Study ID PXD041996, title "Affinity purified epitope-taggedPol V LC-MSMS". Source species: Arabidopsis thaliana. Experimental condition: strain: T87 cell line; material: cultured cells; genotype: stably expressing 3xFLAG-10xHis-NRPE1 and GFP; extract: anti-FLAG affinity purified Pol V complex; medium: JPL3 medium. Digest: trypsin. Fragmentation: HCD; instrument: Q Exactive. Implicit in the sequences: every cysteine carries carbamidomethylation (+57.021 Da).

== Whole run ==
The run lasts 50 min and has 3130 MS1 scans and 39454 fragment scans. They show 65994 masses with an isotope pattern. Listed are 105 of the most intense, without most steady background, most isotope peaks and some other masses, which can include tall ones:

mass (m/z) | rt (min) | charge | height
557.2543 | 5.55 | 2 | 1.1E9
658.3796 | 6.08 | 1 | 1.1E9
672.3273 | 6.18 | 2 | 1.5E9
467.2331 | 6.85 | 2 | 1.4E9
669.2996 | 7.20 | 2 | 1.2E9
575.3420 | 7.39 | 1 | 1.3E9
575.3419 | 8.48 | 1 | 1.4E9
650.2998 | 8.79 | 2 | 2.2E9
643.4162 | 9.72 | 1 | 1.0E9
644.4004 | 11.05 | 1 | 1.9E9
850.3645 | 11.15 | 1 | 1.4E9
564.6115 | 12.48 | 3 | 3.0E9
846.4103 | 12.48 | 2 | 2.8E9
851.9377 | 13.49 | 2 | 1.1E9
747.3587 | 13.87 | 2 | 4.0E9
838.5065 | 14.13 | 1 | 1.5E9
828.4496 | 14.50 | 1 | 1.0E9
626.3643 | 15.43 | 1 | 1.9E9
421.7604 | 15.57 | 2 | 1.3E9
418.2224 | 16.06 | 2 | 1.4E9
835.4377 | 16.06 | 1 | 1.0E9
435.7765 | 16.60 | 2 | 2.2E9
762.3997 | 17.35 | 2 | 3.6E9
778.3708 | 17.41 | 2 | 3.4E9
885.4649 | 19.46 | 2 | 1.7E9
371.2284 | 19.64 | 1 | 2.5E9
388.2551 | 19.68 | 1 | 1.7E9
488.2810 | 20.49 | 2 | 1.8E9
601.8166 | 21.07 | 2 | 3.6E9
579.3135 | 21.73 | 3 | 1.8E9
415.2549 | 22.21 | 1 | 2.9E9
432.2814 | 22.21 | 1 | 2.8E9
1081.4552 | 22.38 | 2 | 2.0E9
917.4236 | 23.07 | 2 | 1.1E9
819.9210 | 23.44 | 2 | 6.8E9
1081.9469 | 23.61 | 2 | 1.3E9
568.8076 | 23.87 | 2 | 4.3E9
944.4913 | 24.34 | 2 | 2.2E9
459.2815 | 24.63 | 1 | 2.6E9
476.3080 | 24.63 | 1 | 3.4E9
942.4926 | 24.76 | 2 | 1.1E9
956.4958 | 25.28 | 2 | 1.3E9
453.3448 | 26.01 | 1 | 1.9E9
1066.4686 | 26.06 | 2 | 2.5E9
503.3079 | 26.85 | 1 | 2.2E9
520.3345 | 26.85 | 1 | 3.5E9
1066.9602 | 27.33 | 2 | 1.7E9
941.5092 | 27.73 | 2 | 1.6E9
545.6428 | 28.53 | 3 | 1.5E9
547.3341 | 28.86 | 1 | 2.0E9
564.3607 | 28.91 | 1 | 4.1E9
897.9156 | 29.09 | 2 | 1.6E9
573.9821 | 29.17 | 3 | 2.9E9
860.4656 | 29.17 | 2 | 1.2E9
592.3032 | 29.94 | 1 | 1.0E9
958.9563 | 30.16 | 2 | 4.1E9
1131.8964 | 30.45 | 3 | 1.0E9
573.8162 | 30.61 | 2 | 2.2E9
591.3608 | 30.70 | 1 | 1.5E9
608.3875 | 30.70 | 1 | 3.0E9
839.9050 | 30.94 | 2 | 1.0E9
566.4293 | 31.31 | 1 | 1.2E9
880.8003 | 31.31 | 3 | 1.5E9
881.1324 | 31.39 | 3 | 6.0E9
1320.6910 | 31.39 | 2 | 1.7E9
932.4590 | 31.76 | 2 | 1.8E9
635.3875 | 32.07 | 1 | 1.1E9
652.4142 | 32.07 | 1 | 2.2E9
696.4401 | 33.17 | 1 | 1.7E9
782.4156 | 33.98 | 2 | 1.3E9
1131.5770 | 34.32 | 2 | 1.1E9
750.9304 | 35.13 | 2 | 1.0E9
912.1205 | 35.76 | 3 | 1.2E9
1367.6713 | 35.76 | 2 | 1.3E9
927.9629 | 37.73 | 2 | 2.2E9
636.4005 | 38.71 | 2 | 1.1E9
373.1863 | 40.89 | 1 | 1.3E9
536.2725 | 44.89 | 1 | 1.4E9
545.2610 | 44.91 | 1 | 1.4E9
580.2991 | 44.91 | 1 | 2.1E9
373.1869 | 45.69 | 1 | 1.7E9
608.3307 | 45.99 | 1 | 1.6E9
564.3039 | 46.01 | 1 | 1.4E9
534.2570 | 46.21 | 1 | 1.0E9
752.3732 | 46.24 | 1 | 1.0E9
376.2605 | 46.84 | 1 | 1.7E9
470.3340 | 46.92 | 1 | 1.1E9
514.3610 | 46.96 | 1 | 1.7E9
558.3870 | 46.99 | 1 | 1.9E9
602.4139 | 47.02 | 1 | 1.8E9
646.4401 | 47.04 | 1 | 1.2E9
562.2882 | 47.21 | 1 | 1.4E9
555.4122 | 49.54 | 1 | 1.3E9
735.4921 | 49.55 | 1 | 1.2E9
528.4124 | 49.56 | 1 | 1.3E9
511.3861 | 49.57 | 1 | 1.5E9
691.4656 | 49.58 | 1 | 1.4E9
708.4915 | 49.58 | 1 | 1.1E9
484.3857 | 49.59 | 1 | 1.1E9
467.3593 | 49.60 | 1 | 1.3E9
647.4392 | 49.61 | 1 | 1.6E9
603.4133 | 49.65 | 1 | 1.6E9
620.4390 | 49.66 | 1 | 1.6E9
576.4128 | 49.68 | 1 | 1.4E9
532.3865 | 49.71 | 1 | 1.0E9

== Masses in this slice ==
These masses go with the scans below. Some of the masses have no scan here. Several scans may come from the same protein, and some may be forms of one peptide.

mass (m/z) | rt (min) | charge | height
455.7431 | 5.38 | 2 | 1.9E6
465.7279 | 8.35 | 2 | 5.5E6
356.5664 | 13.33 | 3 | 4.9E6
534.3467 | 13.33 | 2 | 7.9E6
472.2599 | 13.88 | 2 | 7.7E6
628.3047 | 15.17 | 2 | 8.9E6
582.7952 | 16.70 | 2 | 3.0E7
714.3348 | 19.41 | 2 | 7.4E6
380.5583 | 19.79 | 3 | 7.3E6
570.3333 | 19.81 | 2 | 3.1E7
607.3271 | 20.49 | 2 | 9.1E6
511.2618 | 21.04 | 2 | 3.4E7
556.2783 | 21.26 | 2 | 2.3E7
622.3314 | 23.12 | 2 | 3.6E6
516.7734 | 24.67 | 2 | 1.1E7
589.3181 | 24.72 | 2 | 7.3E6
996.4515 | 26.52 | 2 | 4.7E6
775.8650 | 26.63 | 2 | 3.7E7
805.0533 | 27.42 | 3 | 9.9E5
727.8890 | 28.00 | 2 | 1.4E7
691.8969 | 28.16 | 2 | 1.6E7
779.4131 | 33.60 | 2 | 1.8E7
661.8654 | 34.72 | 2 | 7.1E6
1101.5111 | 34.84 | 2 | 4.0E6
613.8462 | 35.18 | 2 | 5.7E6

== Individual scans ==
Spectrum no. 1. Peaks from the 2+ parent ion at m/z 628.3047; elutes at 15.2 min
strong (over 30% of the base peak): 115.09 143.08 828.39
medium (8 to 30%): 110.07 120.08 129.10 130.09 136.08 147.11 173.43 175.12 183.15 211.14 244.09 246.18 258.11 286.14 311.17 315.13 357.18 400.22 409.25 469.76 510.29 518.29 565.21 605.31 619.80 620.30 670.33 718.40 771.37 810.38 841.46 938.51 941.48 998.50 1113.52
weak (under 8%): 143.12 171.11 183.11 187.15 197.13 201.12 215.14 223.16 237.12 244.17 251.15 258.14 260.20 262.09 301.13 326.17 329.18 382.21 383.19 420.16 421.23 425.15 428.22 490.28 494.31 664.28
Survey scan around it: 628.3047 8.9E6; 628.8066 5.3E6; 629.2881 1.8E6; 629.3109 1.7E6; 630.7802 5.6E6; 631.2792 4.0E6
Peak annotations: 147.11: y1 +K, 246.18: y2 +V, 409.25: y3 +Y, 510.29: y4 +T, 670.33: y5 +C, 771.37: y6 +T, 828.39: y7 +G, 941.48: y8 +L, 998.50: y9 +G, 1113.52: y10 +D, 143.08: b2 +AA, 258.11: b3 +D, 315.13: b4 +G, 129.10: y1-H2O, 130.09: y1-NH3, 810.38: y7-H2O, 115.09: a2, 143.12: GL-CO internal, 171.11: GL internal, 244.09: ADG internal, 262.09: TC internal, 286.14: DGL internal, 329.18: GLGT internal, 357.18: ADGL internal, 420.16: GTCT internal, 425.15: CTY internal, 136.08: immonium Y
Peptide call: AADGLGTCTYVK [near certain]

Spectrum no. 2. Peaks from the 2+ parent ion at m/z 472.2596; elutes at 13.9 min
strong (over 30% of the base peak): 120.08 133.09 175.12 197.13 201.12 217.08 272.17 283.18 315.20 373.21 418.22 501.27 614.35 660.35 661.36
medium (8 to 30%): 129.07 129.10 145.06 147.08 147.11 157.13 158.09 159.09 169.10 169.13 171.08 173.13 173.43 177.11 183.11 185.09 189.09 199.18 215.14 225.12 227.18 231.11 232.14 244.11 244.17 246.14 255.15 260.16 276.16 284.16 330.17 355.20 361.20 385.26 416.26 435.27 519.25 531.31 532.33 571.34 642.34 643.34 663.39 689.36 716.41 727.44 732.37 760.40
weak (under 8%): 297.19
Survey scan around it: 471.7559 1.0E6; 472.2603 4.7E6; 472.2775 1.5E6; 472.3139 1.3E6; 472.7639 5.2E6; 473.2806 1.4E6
Peak annotations: 147.11: y1 +K, 315.20: y3 +PA, 501.27: y5 +GE, 614.35: y6 +I, 727.44: y7 +L, 217.08: b2 +TD, 330.17: b3 +L, 129.10: y1-H2O, 201.12: y2-NH3, 297.19: y3-H2O, 189.09: a2
Peptide call: TDLIGEPAK [near certain]

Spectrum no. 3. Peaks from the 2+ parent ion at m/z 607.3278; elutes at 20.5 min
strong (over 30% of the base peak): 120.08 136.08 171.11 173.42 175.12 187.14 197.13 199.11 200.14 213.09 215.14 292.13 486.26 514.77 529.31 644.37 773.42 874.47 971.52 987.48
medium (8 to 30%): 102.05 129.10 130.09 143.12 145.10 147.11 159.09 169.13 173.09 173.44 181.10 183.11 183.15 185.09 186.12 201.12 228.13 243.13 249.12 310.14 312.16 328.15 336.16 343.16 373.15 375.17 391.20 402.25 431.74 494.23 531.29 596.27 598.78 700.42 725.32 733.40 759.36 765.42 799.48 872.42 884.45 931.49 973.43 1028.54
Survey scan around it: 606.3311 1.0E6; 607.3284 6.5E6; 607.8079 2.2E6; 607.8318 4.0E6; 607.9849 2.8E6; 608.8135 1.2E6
Peak annotations: 175.12: y1 +R, 402.25: y3 +VQ, 531.29: y4 +E, 644.37: y5 +L, 773.42: y6 +E, 874.47: y7 +T, 971.52: y8 +P, 486.26: y8^2, 243.13: b2 +EI, 102.05: a1, 215.14: a2, 310.14: PTE-H2O internal, 328.15: PTE internal
Peptide call: EIPTELEVQR [near certain]

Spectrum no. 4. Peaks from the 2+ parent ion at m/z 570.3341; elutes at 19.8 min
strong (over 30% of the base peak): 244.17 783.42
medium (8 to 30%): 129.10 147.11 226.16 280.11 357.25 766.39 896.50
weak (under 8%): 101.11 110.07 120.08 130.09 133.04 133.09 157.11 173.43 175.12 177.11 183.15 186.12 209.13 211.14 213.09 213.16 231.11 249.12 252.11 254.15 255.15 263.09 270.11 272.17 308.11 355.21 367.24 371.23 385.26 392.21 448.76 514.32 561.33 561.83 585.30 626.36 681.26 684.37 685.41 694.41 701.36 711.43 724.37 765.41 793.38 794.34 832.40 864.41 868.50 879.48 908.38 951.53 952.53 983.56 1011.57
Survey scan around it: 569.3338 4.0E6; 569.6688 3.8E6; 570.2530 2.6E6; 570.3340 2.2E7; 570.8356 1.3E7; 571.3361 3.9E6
Peak annotations: 147.11: y1 +K, 244.17: y2 +P, 357.25: y3 +L, 626.36: y6 +GPD, 983.56: y9 +PLF, 367.24: b3 +RPL, 514.32: b4 +F, 783.42: b7 +GPD, 392.21: b7^2, 896.50: b8 +L, 448.76: b8^2, 129.10: y1-H2O, 130.09: y1-NH3, 226.16: y2-H2O, 765.41: b7-H2O, 766.39: b7-NH3, 868.50: a8, 561.33: parent-H2O^2, 183.15: PL-CO internal, 211.14: PL internal, 213.09: PD internal, 270.11: GPD internal, 101.11: immonium K, 120.08: immonium F, 561.83: parent-H2O^2+i
Peptide call: RPLFGPDLPK [near certain]

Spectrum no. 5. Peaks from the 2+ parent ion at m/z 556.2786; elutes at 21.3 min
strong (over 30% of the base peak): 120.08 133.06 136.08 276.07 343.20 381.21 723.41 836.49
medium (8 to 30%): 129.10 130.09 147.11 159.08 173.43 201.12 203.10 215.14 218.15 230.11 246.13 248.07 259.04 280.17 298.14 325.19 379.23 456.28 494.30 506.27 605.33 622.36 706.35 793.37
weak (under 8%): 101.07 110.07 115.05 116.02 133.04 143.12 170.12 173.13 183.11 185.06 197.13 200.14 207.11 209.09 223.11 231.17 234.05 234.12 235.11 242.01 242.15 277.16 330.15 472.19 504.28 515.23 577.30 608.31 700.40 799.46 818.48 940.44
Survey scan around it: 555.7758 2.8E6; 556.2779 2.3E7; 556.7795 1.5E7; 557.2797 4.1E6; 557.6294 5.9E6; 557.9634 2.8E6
Peak annotations: 147.11: y1 +K, 218.15: y2 +A, 381.21: y3 +Y, 494.30: y4 +L, 622.36: y5 +Q, 723.41: y6 +T, 836.49: y7 +L, 276.07: b2 +DC, 129.10: y1-H2O, 130.09: y1-NH3, 200.14: y2-H2O, 201.12: y2-NH3, 605.33: y5-NH3, 818.48: y7-H2O, 248.07: a2, 197.13: LT-H2O internal, 207.11: YA-CO internal, 215.14: LT internal, 230.11: TQ internal, 235.11: YA internal, 242.15: QL internal, 277.16: LY internal, 325.19: LTQ-H2O internal, 343.20: LTQ internal, 456.28: LTQL internal, 506.27: TQLY internal, 101.07: immonium Q, 133.04: immonium C(cam), 136.08: immonium Y
Peptide call: DCLTQLYAK [near certain]

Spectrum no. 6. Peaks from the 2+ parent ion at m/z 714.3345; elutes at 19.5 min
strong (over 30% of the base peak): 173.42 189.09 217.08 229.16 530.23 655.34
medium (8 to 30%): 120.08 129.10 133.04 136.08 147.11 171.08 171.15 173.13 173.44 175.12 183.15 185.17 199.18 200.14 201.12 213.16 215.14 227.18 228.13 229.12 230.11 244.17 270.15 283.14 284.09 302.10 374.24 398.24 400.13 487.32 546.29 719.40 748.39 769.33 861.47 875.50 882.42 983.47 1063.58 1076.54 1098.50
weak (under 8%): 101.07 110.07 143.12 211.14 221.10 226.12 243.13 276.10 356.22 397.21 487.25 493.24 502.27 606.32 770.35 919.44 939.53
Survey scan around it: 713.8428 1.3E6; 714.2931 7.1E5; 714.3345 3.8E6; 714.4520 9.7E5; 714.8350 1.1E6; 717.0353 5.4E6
Peak annotations: 147.11: y1 +K, 397.21: y3 +SY, 769.33: y6 +NEE, 882.42: y7 +L, 983.47: y8 +T, 1098.50: y9 +D, 217.08: b2 +SE, 129.10: y1-H2O, 189.09: a2, 136.08: immonium Y
Peptide call: SELDTLNEESYK [near certain]

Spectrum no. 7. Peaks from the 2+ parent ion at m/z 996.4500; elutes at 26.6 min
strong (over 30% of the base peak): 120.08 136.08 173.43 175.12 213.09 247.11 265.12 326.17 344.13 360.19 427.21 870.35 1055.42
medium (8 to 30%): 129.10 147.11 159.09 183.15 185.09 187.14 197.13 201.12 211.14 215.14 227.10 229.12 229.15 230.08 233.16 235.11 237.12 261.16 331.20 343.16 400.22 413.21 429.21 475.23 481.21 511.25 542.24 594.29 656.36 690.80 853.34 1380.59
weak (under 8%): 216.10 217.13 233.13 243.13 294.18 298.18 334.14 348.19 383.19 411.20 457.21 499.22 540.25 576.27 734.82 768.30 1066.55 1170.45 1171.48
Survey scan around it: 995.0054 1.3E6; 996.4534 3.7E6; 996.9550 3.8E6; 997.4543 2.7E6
Peak annotations: 175.12: y1 +R, 427.21: y3 +HD, 542.24: y4 +D, 870.35: y7 +PCA, 1055.42: y9 +GQ, 1170.45: y10 +D, 1380.59: y12 +PL, 690.80: y12^2, 265.12: b2 +YT, 853.34: y7-NH3, 247.11: b2-H2O, 360.19: b3-H2O, 594.29: b5-H2O, 237.12: a2, 183.15: PL-CO internal, 185.09: SP internal, 187.14: TI-CO internal, 197.13: TI-H2O internal, 201.12: LD-CO internal, 211.14: PL internal, 215.14: TI internal, 229.12: LD internal, 233.16: IF-CO internal, 235.11: FS internal, 261.16: IF internal, 298.18: SPL internal, 326.17: PLD internal, 348.19: IFS internal, 383.19: PLDG internal, 413.21: SPLD internal, 511.25: PLDGQ internal, 120.08: immonium F, 136.08: immonium Y
Peptide call: YTIFSPLDGQPCADHDR [near certain]

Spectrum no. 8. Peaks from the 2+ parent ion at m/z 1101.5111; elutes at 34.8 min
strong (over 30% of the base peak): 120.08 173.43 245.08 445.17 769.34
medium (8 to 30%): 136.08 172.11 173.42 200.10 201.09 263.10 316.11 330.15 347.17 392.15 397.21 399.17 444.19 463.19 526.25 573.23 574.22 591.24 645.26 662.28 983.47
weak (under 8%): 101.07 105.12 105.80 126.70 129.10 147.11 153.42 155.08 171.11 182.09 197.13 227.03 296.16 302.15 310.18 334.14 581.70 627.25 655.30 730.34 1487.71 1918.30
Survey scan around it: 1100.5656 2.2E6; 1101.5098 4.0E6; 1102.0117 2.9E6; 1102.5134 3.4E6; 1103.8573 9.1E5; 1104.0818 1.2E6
Against scan 6, this peptide measures about 774.35 Da heavier. Recurring here: that scan's y1, y3, y6 and y8.
Peak annotations: 147.11: y1 +K, 310.18: y2 +Y, 397.21: y3 +S, 526.25: y4 +E, 655.30: y5 +E, 769.34: y6 +N, 983.47: y8 +TL, 200.10: b2 +QA, 347.17: b3 +F, 591.24: b5 +DE, 662.28: b6 +A, 129.10: y1-H2O, 182.09: b2-H2O, 330.15: b3-NH3, 444.19: b4-H2O, 445.17: b4-NH3, 573.23: b5-H2O, 574.22: b5-NH3, 645.26: b6-NH3, 101.07: a1, 172.11: a2, 201.09: EA internal, 245.08: DE internal, 263.10: FD internal, 316.11: DEA internal, 334.14: AFD internal, 392.15: FDE internal, 463.19: AFDE internal, 120.08: immonium F, 136.08: immonium Y
Peptide call: QAFDEAISELDTLNEESYK [near certain]

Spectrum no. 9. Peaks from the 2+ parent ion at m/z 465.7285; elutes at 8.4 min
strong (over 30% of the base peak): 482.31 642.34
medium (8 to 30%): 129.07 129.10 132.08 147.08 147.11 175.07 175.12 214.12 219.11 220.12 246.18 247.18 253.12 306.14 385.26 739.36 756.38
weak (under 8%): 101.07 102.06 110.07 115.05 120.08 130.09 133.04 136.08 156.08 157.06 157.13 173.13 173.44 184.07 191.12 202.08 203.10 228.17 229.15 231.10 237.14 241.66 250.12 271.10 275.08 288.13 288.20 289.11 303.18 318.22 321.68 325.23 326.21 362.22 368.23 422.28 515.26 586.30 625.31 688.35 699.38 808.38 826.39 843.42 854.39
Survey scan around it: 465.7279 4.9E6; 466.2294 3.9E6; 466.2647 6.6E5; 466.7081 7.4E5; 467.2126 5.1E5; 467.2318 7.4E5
Peak annotations: 175.12: y1 +R, 288.20: y2 +L, 385.26: y3 +P, 482.31: y4 +P, 241.66: y4^2, 642.34: y5 +C, 321.68: y5^2, 756.38: y6 +N, 843.42: y7 +S, 175.07: b2 +SS, 289.11: b3 +N, 368.23: y3-NH3, 739.36: y6-NH3, 826.39: y7-NH3, 157.06: b2-H2O, 271.10: b3-H2O, 147.08: a2, 184.07: SN-H2O internal, 202.08: SN internal, 275.08: NC internal, 133.04: immonium C(cam)
Peptide call: SSNCPPLR [near certain]

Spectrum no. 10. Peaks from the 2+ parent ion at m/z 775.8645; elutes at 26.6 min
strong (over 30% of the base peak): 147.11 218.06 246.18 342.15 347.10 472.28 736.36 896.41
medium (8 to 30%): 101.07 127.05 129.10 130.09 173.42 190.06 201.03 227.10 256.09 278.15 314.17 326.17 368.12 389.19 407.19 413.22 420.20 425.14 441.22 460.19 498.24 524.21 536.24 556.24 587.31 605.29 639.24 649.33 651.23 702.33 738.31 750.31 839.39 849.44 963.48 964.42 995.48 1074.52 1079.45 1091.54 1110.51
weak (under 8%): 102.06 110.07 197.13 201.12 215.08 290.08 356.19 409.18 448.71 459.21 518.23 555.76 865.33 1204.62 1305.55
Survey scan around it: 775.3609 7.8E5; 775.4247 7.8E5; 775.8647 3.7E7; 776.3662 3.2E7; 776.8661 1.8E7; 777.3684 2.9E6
Peak annotations: 147.11: y1 +K, 278.15: y2 +M, 407.19: y3 +E, 536.24: y4 +E, 649.33: y5 +L, 736.36: y6 +S, 849.44: y7 +L, 963.48: y8 +N, 1091.54: y9 +Q, 1204.62: y10 +L, 218.06: b2 +GC, 347.10: b3 +E, 460.19: b4 +L, 129.10: y1-H2O, 130.09: y1-NH3, 389.19: y3-H2O, 518.23: y4-H2O, 1074.52: y9-NH3, 190.06: a2, 356.19: LQN internal, 459.21: SLEE internal, 101.07: immonium Q, 102.06: immonium E
Peptide call: GCELQNLSLEEMK [near certain]

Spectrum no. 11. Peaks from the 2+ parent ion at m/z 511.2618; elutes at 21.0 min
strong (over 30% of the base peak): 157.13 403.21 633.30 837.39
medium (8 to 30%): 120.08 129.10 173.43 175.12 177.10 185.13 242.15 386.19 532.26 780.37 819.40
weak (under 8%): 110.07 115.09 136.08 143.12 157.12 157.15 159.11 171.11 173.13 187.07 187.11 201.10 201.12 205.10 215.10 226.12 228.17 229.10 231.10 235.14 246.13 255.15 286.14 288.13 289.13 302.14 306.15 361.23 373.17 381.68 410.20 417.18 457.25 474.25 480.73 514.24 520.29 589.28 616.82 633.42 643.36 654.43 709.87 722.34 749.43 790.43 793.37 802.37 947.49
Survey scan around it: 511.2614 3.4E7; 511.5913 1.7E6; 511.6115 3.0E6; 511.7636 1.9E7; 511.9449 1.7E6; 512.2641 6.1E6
Peak annotations: 175.12: y1 +R, 403.21: y3 +PM, 532.26: y4 +E, 633.30: y5 +T, 780.37: y6 +F, 837.39: y7 +G, 185.13: b2 +AL, 242.15: b3 +G, 289.13: y2-NH3, 386.19: y3-NH3, 514.24: y4-H2O, 381.68: y6-H2O^2, 157.13: a2, 143.12: LG-CO internal, 171.11: LG internal, 177.10: GF-CO internal, 201.10: PM-CO internal, 205.10: GF internal, 229.10: PM internal, 231.10: TE internal, 288.13: GFT-H2O internal, 306.15: GFT internal, 120.08: immonium F
Peptide call: ALGFTEPMR [near certain]

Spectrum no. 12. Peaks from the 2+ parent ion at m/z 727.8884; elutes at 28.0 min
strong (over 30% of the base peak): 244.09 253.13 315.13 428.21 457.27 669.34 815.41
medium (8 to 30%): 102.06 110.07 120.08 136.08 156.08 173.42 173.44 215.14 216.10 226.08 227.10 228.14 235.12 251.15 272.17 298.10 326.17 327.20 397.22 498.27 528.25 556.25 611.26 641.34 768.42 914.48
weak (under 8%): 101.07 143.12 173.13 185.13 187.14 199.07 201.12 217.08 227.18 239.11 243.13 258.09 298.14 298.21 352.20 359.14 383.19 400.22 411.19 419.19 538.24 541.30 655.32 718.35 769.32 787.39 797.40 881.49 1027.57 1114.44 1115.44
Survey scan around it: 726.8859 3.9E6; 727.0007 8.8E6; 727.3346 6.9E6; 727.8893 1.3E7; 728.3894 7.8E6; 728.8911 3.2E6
Peak annotations: 397.22: y3 +HLQ, 498.27: y4 +T, 718.35: y6 +GY, 815.41: y7 +P, 914.48: y8 +V, 244.09: b2 +NE, 315.13: b3 +A, 428.21: b4 +L, 541.30: b5 +I, 243.13: y2-NH3, 797.40: y7-H2O, 226.08: b2-H2O, 298.10: b3-NH3, 411.19: b4-NH3, 216.10: a2, 400.22: a4, 185.13: AL internal, 227.18: LI internal, 239.11: TH internal, 251.15: HL internal, 298.21: ALI internal, 352.20: THL internal, 419.19: PGYT internal, 556.25: PGYTH internal, 669.34: PGYTHL internal, 101.07: immonium Q, 102.06: immonium E, 110.07: immonium H, 136.08: immonium Y
Peptide call: NEALIVPGYTHLQ [near certain]

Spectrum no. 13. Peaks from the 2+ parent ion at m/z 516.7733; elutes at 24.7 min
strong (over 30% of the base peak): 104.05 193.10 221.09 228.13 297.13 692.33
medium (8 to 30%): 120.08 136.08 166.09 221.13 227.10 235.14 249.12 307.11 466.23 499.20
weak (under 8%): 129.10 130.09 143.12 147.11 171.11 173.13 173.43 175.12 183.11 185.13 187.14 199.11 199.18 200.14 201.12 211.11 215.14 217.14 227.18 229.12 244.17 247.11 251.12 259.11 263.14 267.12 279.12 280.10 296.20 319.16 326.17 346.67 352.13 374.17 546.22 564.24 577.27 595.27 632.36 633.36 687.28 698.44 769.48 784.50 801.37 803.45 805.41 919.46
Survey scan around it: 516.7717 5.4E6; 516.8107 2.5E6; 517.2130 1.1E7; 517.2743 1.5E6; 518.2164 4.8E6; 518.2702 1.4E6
Peak annotations: 147.11: y1 +K, 319.16: y3 +GD, 466.23: y4 +F, 595.27: y5 +E, 692.33: y6 +P, 346.67: y6^2, 805.41: y7 +I, 919.46: y8 +N, 228.13: b2 +IN, 129.10: y1-H2O, 130.09: y1-NH3, 577.27: y5-H2O, 211.11: b2-NH3, 200.14: a2, 120.08: immonium F
Peptide call: INIPEFGDK [near certain]

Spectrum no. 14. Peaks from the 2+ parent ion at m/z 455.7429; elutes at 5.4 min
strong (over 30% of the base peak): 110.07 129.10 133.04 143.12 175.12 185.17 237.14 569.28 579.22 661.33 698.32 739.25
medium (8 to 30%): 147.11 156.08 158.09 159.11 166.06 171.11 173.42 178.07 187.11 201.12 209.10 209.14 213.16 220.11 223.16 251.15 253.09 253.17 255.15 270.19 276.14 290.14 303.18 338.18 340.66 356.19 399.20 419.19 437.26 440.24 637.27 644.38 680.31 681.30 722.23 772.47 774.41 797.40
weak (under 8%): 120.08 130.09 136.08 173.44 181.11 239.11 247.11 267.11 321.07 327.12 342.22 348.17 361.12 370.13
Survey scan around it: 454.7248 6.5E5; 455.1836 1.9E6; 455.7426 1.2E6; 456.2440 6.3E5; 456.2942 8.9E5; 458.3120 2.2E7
Peak annotations: 175.12: y1 +R, 303.18: y2 +Q, 440.24: y3 +H, 569.28: y4 +E, 698.32: y5 +E, 399.20: y6^2 +V, 213.16: b2 +LV, 158.09: y1-NH3, 276.14: y4-H2O^2, 680.31: y5-H2O, 340.66: y5-H2O^2, 185.17: a2, 110.07: immonium H
Peptide call: LVEEHQR [near certain]

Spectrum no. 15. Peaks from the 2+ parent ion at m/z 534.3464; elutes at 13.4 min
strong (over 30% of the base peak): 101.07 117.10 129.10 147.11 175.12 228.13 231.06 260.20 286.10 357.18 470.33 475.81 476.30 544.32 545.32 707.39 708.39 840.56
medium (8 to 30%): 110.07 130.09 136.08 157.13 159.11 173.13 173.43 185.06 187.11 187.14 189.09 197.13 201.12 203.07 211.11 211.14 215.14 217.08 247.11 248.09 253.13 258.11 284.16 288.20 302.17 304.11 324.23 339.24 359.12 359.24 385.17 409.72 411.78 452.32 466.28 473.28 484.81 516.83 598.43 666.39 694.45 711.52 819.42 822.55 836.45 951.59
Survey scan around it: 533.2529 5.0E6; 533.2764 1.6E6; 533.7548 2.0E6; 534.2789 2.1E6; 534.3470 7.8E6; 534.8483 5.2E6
Peak annotations: 147.11: y1 +K, 260.20: y2 +I, 470.33: y4 +PI, 598.43: y5 +K, 711.52: y6 +I, 840.56: y7 +E, 484.81: y8^2 +Q, 228.13: b2 +VQ, 357.18: b3 +E, 129.10: y1-H2O, 130.09: y1-NH3, 452.32: y4-H2O, 822.55: y7-H2O, 411.78: y7-H2O^2, 951.59: y8-NH3, 475.81: y8-H2O^2, 476.30: y8-NH3^2, 211.11: b2-NH3, 324.23: PII internal, 339.24: IKP internal, 101.07: immonium Q
Peptide call: VQEIKPIIK [near certain]

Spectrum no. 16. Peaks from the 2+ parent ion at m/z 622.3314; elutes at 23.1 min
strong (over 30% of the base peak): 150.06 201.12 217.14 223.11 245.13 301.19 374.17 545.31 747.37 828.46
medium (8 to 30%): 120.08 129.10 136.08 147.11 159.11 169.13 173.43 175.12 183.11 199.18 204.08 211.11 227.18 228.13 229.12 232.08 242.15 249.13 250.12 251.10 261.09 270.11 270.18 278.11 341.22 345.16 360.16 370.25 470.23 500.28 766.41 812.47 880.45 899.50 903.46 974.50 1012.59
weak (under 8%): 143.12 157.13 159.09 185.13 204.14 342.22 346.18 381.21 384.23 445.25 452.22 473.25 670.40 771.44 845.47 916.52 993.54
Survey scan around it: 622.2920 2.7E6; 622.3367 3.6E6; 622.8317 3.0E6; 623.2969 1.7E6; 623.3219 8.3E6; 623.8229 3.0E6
Peak annotations: 175.12: y1 +R, 500.28: y4 +PID, 670.40: y6 +GL, 771.44: y7 +T, 828.46: y8 +G, 899.50: y9 +A, 1012.59: y10 +L, 232.08: b2 +CA, 345.16: b3 +L, 204.08: a2
Peptide call: CALAGTGLPIDR [very likely]

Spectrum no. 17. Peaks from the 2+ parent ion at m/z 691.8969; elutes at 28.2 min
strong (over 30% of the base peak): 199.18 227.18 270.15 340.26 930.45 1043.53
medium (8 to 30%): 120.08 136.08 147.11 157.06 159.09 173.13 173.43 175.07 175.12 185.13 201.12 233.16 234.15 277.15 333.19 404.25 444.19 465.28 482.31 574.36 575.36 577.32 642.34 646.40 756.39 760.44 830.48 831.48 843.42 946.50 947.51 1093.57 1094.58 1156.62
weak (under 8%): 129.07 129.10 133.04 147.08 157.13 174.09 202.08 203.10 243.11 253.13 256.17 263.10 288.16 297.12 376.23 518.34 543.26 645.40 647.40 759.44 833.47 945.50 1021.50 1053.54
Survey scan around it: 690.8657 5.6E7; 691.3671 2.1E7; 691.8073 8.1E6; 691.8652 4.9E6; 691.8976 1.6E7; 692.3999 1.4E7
Compared with scan 9, the neutral mass is about 452.34 Da heavier. The peaks in common include scan 9's y1, y4, y5, y6 and y7.
Peak annotations: 175.12: y1 +R, 482.31: y4 +PPL, 642.34: y5 +C, 756.39: y6 +N, 843.42: y7 +S, 930.45: y8 +S, 1043.53: y9 +I, 1156.62: y10 +L, 227.18: b2 +LI, 340.26: b3 +L, 465.28: y4-NH3, 199.18: a2, 173.13: IS-CO internal, 174.09: SN-CO internal, 201.12: IS internal, 202.08: SN internal, 133.04: immonium C(cam)
Peptide call: LILISSNCPPLR [near certain]
Probable second peptide in the scan: SSIFDANAGIGLSK, charge 2, m/z 690.36; its peaks: 147.11: y1, 175.07: b2, 234.15: y2, 288.16: b3, 404.25: y4, 574.36: y6, 759.44: y8, 830.48: y9, 945.50: y10

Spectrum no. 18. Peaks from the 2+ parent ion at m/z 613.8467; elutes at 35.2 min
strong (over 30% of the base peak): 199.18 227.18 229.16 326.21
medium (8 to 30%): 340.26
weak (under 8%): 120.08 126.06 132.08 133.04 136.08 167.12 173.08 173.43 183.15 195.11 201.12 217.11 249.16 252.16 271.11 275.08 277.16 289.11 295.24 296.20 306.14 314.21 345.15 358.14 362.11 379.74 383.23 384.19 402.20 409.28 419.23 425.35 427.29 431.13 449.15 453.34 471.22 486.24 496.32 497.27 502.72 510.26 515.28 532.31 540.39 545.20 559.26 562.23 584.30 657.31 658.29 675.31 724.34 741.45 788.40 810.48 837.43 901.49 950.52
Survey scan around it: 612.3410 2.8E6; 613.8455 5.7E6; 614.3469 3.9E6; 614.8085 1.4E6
Compared with scan 17, the neutral mass is about 156.10 Da lighter. The peaks in common include that scan's b2 and b3. Shifted by that mass: that scan's y4 to 326.21 (y3 here), y5 to 486.24 (y4 here).
Peak annotations: 229.16: y2 +PL, 326.21: y3 +P, 486.24: y4 +C, 227.18: b2 +LI, 340.26: b3 +L, 453.34: b4 +I, 741.45: b7 +SSN, 901.49: b8 +C, 199.18: a2, 425.35: a4, 167.12: PP-CO internal, 195.11: PP internal, 201.12: IS internal, 271.11: SSN-H2O internal, 275.08: NC internal, 289.11: SSN internal, 296.20: LIS-H2O internal, 314.21: LIS internal, 362.11: SNC internal, 402.20: ISSN internal, 427.29: ILIS internal, 449.15: SSNC internal, 133.04: immonium C(cam)
Peptide call: LILISSNCPPL [near certain]

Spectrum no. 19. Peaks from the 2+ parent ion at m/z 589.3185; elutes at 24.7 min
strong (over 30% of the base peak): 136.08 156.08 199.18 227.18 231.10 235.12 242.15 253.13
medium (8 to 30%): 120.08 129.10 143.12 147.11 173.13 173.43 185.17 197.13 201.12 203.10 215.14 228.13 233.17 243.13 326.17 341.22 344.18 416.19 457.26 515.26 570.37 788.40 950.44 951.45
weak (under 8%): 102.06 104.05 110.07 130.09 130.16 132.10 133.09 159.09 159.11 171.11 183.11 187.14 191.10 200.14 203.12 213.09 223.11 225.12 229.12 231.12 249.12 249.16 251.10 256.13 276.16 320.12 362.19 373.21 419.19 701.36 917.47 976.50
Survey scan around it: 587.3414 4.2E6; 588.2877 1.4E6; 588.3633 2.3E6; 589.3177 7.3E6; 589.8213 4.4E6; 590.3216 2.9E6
Peak annotations: none made
Peptide call: no confident match

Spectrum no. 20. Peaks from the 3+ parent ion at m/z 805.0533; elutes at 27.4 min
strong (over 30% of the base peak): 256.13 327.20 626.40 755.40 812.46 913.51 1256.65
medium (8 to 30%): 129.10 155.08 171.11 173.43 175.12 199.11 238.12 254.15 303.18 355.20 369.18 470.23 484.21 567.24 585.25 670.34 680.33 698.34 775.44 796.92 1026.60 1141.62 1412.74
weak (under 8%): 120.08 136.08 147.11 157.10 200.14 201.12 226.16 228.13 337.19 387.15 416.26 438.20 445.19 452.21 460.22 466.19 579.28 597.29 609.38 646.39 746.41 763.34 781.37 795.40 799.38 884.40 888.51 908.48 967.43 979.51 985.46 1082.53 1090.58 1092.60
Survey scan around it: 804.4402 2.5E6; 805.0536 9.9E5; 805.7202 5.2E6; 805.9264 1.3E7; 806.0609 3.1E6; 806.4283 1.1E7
Peak annotations: 175.12: y1 +R, 646.39: y5, 775.44: y6 +E, 888.51: y7 +I, 1090.58: y9 +SD, 763.34: b7, 884.40: b17^2, 200.14: y3-NH3^2, 452.21: b9-H2O^2, 799.38: parent-NH3^3, 120.08: immonium F
Peptide call: KGDFADEASATTESDIEETLKR [toss-up]

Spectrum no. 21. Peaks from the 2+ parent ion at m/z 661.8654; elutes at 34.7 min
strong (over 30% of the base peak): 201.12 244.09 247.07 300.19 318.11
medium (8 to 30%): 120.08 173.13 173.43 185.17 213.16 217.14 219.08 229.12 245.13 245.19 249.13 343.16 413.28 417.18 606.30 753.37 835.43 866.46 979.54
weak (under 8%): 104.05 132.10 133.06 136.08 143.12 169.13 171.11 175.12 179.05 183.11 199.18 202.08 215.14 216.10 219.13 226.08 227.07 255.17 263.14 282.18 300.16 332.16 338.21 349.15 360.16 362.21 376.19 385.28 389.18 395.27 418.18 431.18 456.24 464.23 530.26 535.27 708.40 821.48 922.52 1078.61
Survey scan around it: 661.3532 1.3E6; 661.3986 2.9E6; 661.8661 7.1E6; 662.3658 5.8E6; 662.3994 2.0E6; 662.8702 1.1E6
Peak annotations: 708.40: y6, 821.48: y7 +L, 922.52: y8 +T, 229.12: b2 +LD, 300.16: b3 +A, 201.12: a2, 136.08: immonium Y
Peptide call: LDATTLADYLVK [toss-up]

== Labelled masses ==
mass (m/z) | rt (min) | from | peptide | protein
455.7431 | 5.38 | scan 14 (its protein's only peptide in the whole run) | LVEEHQR | FDM1 (or a close relative) (rests on one peptide)
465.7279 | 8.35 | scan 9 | SSNCPPLR | RPL30C (or a close relative)
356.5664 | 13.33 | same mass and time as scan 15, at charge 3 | VQEIKPIIK | At1g09620
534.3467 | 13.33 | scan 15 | VQEIKPIIK | At1g09620
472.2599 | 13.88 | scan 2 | TDLIGEPAK | At5g10920
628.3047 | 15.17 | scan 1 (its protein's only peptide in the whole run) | AADGLGTCTYVK | Peptidyl-prolyl cis-trans isomerase (A0A178WE75) (rests on one peptide)
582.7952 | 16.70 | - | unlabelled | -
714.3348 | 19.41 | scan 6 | SELDTLNEESYK | phosphoenolpyruvate carboxylase (A0A7G2EJX0)
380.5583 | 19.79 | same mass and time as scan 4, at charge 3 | RPLFGPDLPK | phosphoenolpyruvate carboxylase (A0A7G2EJX0) (or a close relative)
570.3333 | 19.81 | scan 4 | RPLFGPDLPK | phosphoenolpyruvate carboxylase (A0A7G2EJX0) (or a close relative)
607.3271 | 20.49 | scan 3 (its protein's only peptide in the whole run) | EIPTELEVQR | ATFDB2 (rests on one peptide)
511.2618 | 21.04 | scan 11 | ALGFTEPMR | At5g10920
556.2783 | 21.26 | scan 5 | DCLTQLYAK | phosphoenolpyruvate carboxylase (A0A7G2EJX0)
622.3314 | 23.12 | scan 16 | CALAGTGLPIDR | At5g10920
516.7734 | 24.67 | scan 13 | INIPEFGDK | At1g09620
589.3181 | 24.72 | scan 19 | unlabelled | -
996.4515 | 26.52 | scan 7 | YTIFSPLDGQPCADHDR | At1g09620
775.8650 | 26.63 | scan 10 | GCELQNLSLEEMK | At5g10920
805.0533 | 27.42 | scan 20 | KGDFADEASATTESDIEETLKR (uncertain) | phosphoenolpyruvate carboxylase (A0A7G2EJX0), if the peptide is right
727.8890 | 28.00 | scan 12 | NEALIVPGYTHLQ | At5g10920
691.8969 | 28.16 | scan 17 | LILISSNCPPLR | RPL30C (or a close relative)
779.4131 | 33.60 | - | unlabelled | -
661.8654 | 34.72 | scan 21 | LDATTLADYLVK (uncertain) | At5g10920, if the peptide is right
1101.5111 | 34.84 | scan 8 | QAFDEAISELDTLNEESYK | phosphoenolpyruvate carboxylase (A0A7G2EJX0)
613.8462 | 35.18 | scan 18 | LILISSNCPPL | RPL30C (or a close relative)

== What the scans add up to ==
- Scans 2, 10, 11, 12 and 16: 5 peptides of Argininosuccinate lyase, chloroplastic (At5g10920, Q9LEU8). These scans cover residues 149-157, 202-214, 254-265, 271-279 and 455-467 of its 517 residues. Scan 21 may belong here too.
- Scans 4, 5, 6 and 8: 4 peptides of phosphoenolpyruvate carboxylase (AT9943_LOCUS9249, A0A7G2EJX0). These scans cover residues 190-198, 491-500 and 1158-1176 of its 1221 residues. 1 of the peptides could also come from a close relative. Scan 20 may belong here too.
- Scans 7, 13 and 15: 3 peptides of Leucine--tRNA ligase, cytoplasmic (At1g09620, F4I116). These scans cover residues 241-257, 435-443 and 490-498 of its 1091 residues.
- Scans 9, 17 and 18: 3 peptides of Large ribosomal subunit protein eL30x (RPL30C, Q9LSA3). These scans cover residues 45-56 of its 112 residues. Each could also come from a close relative.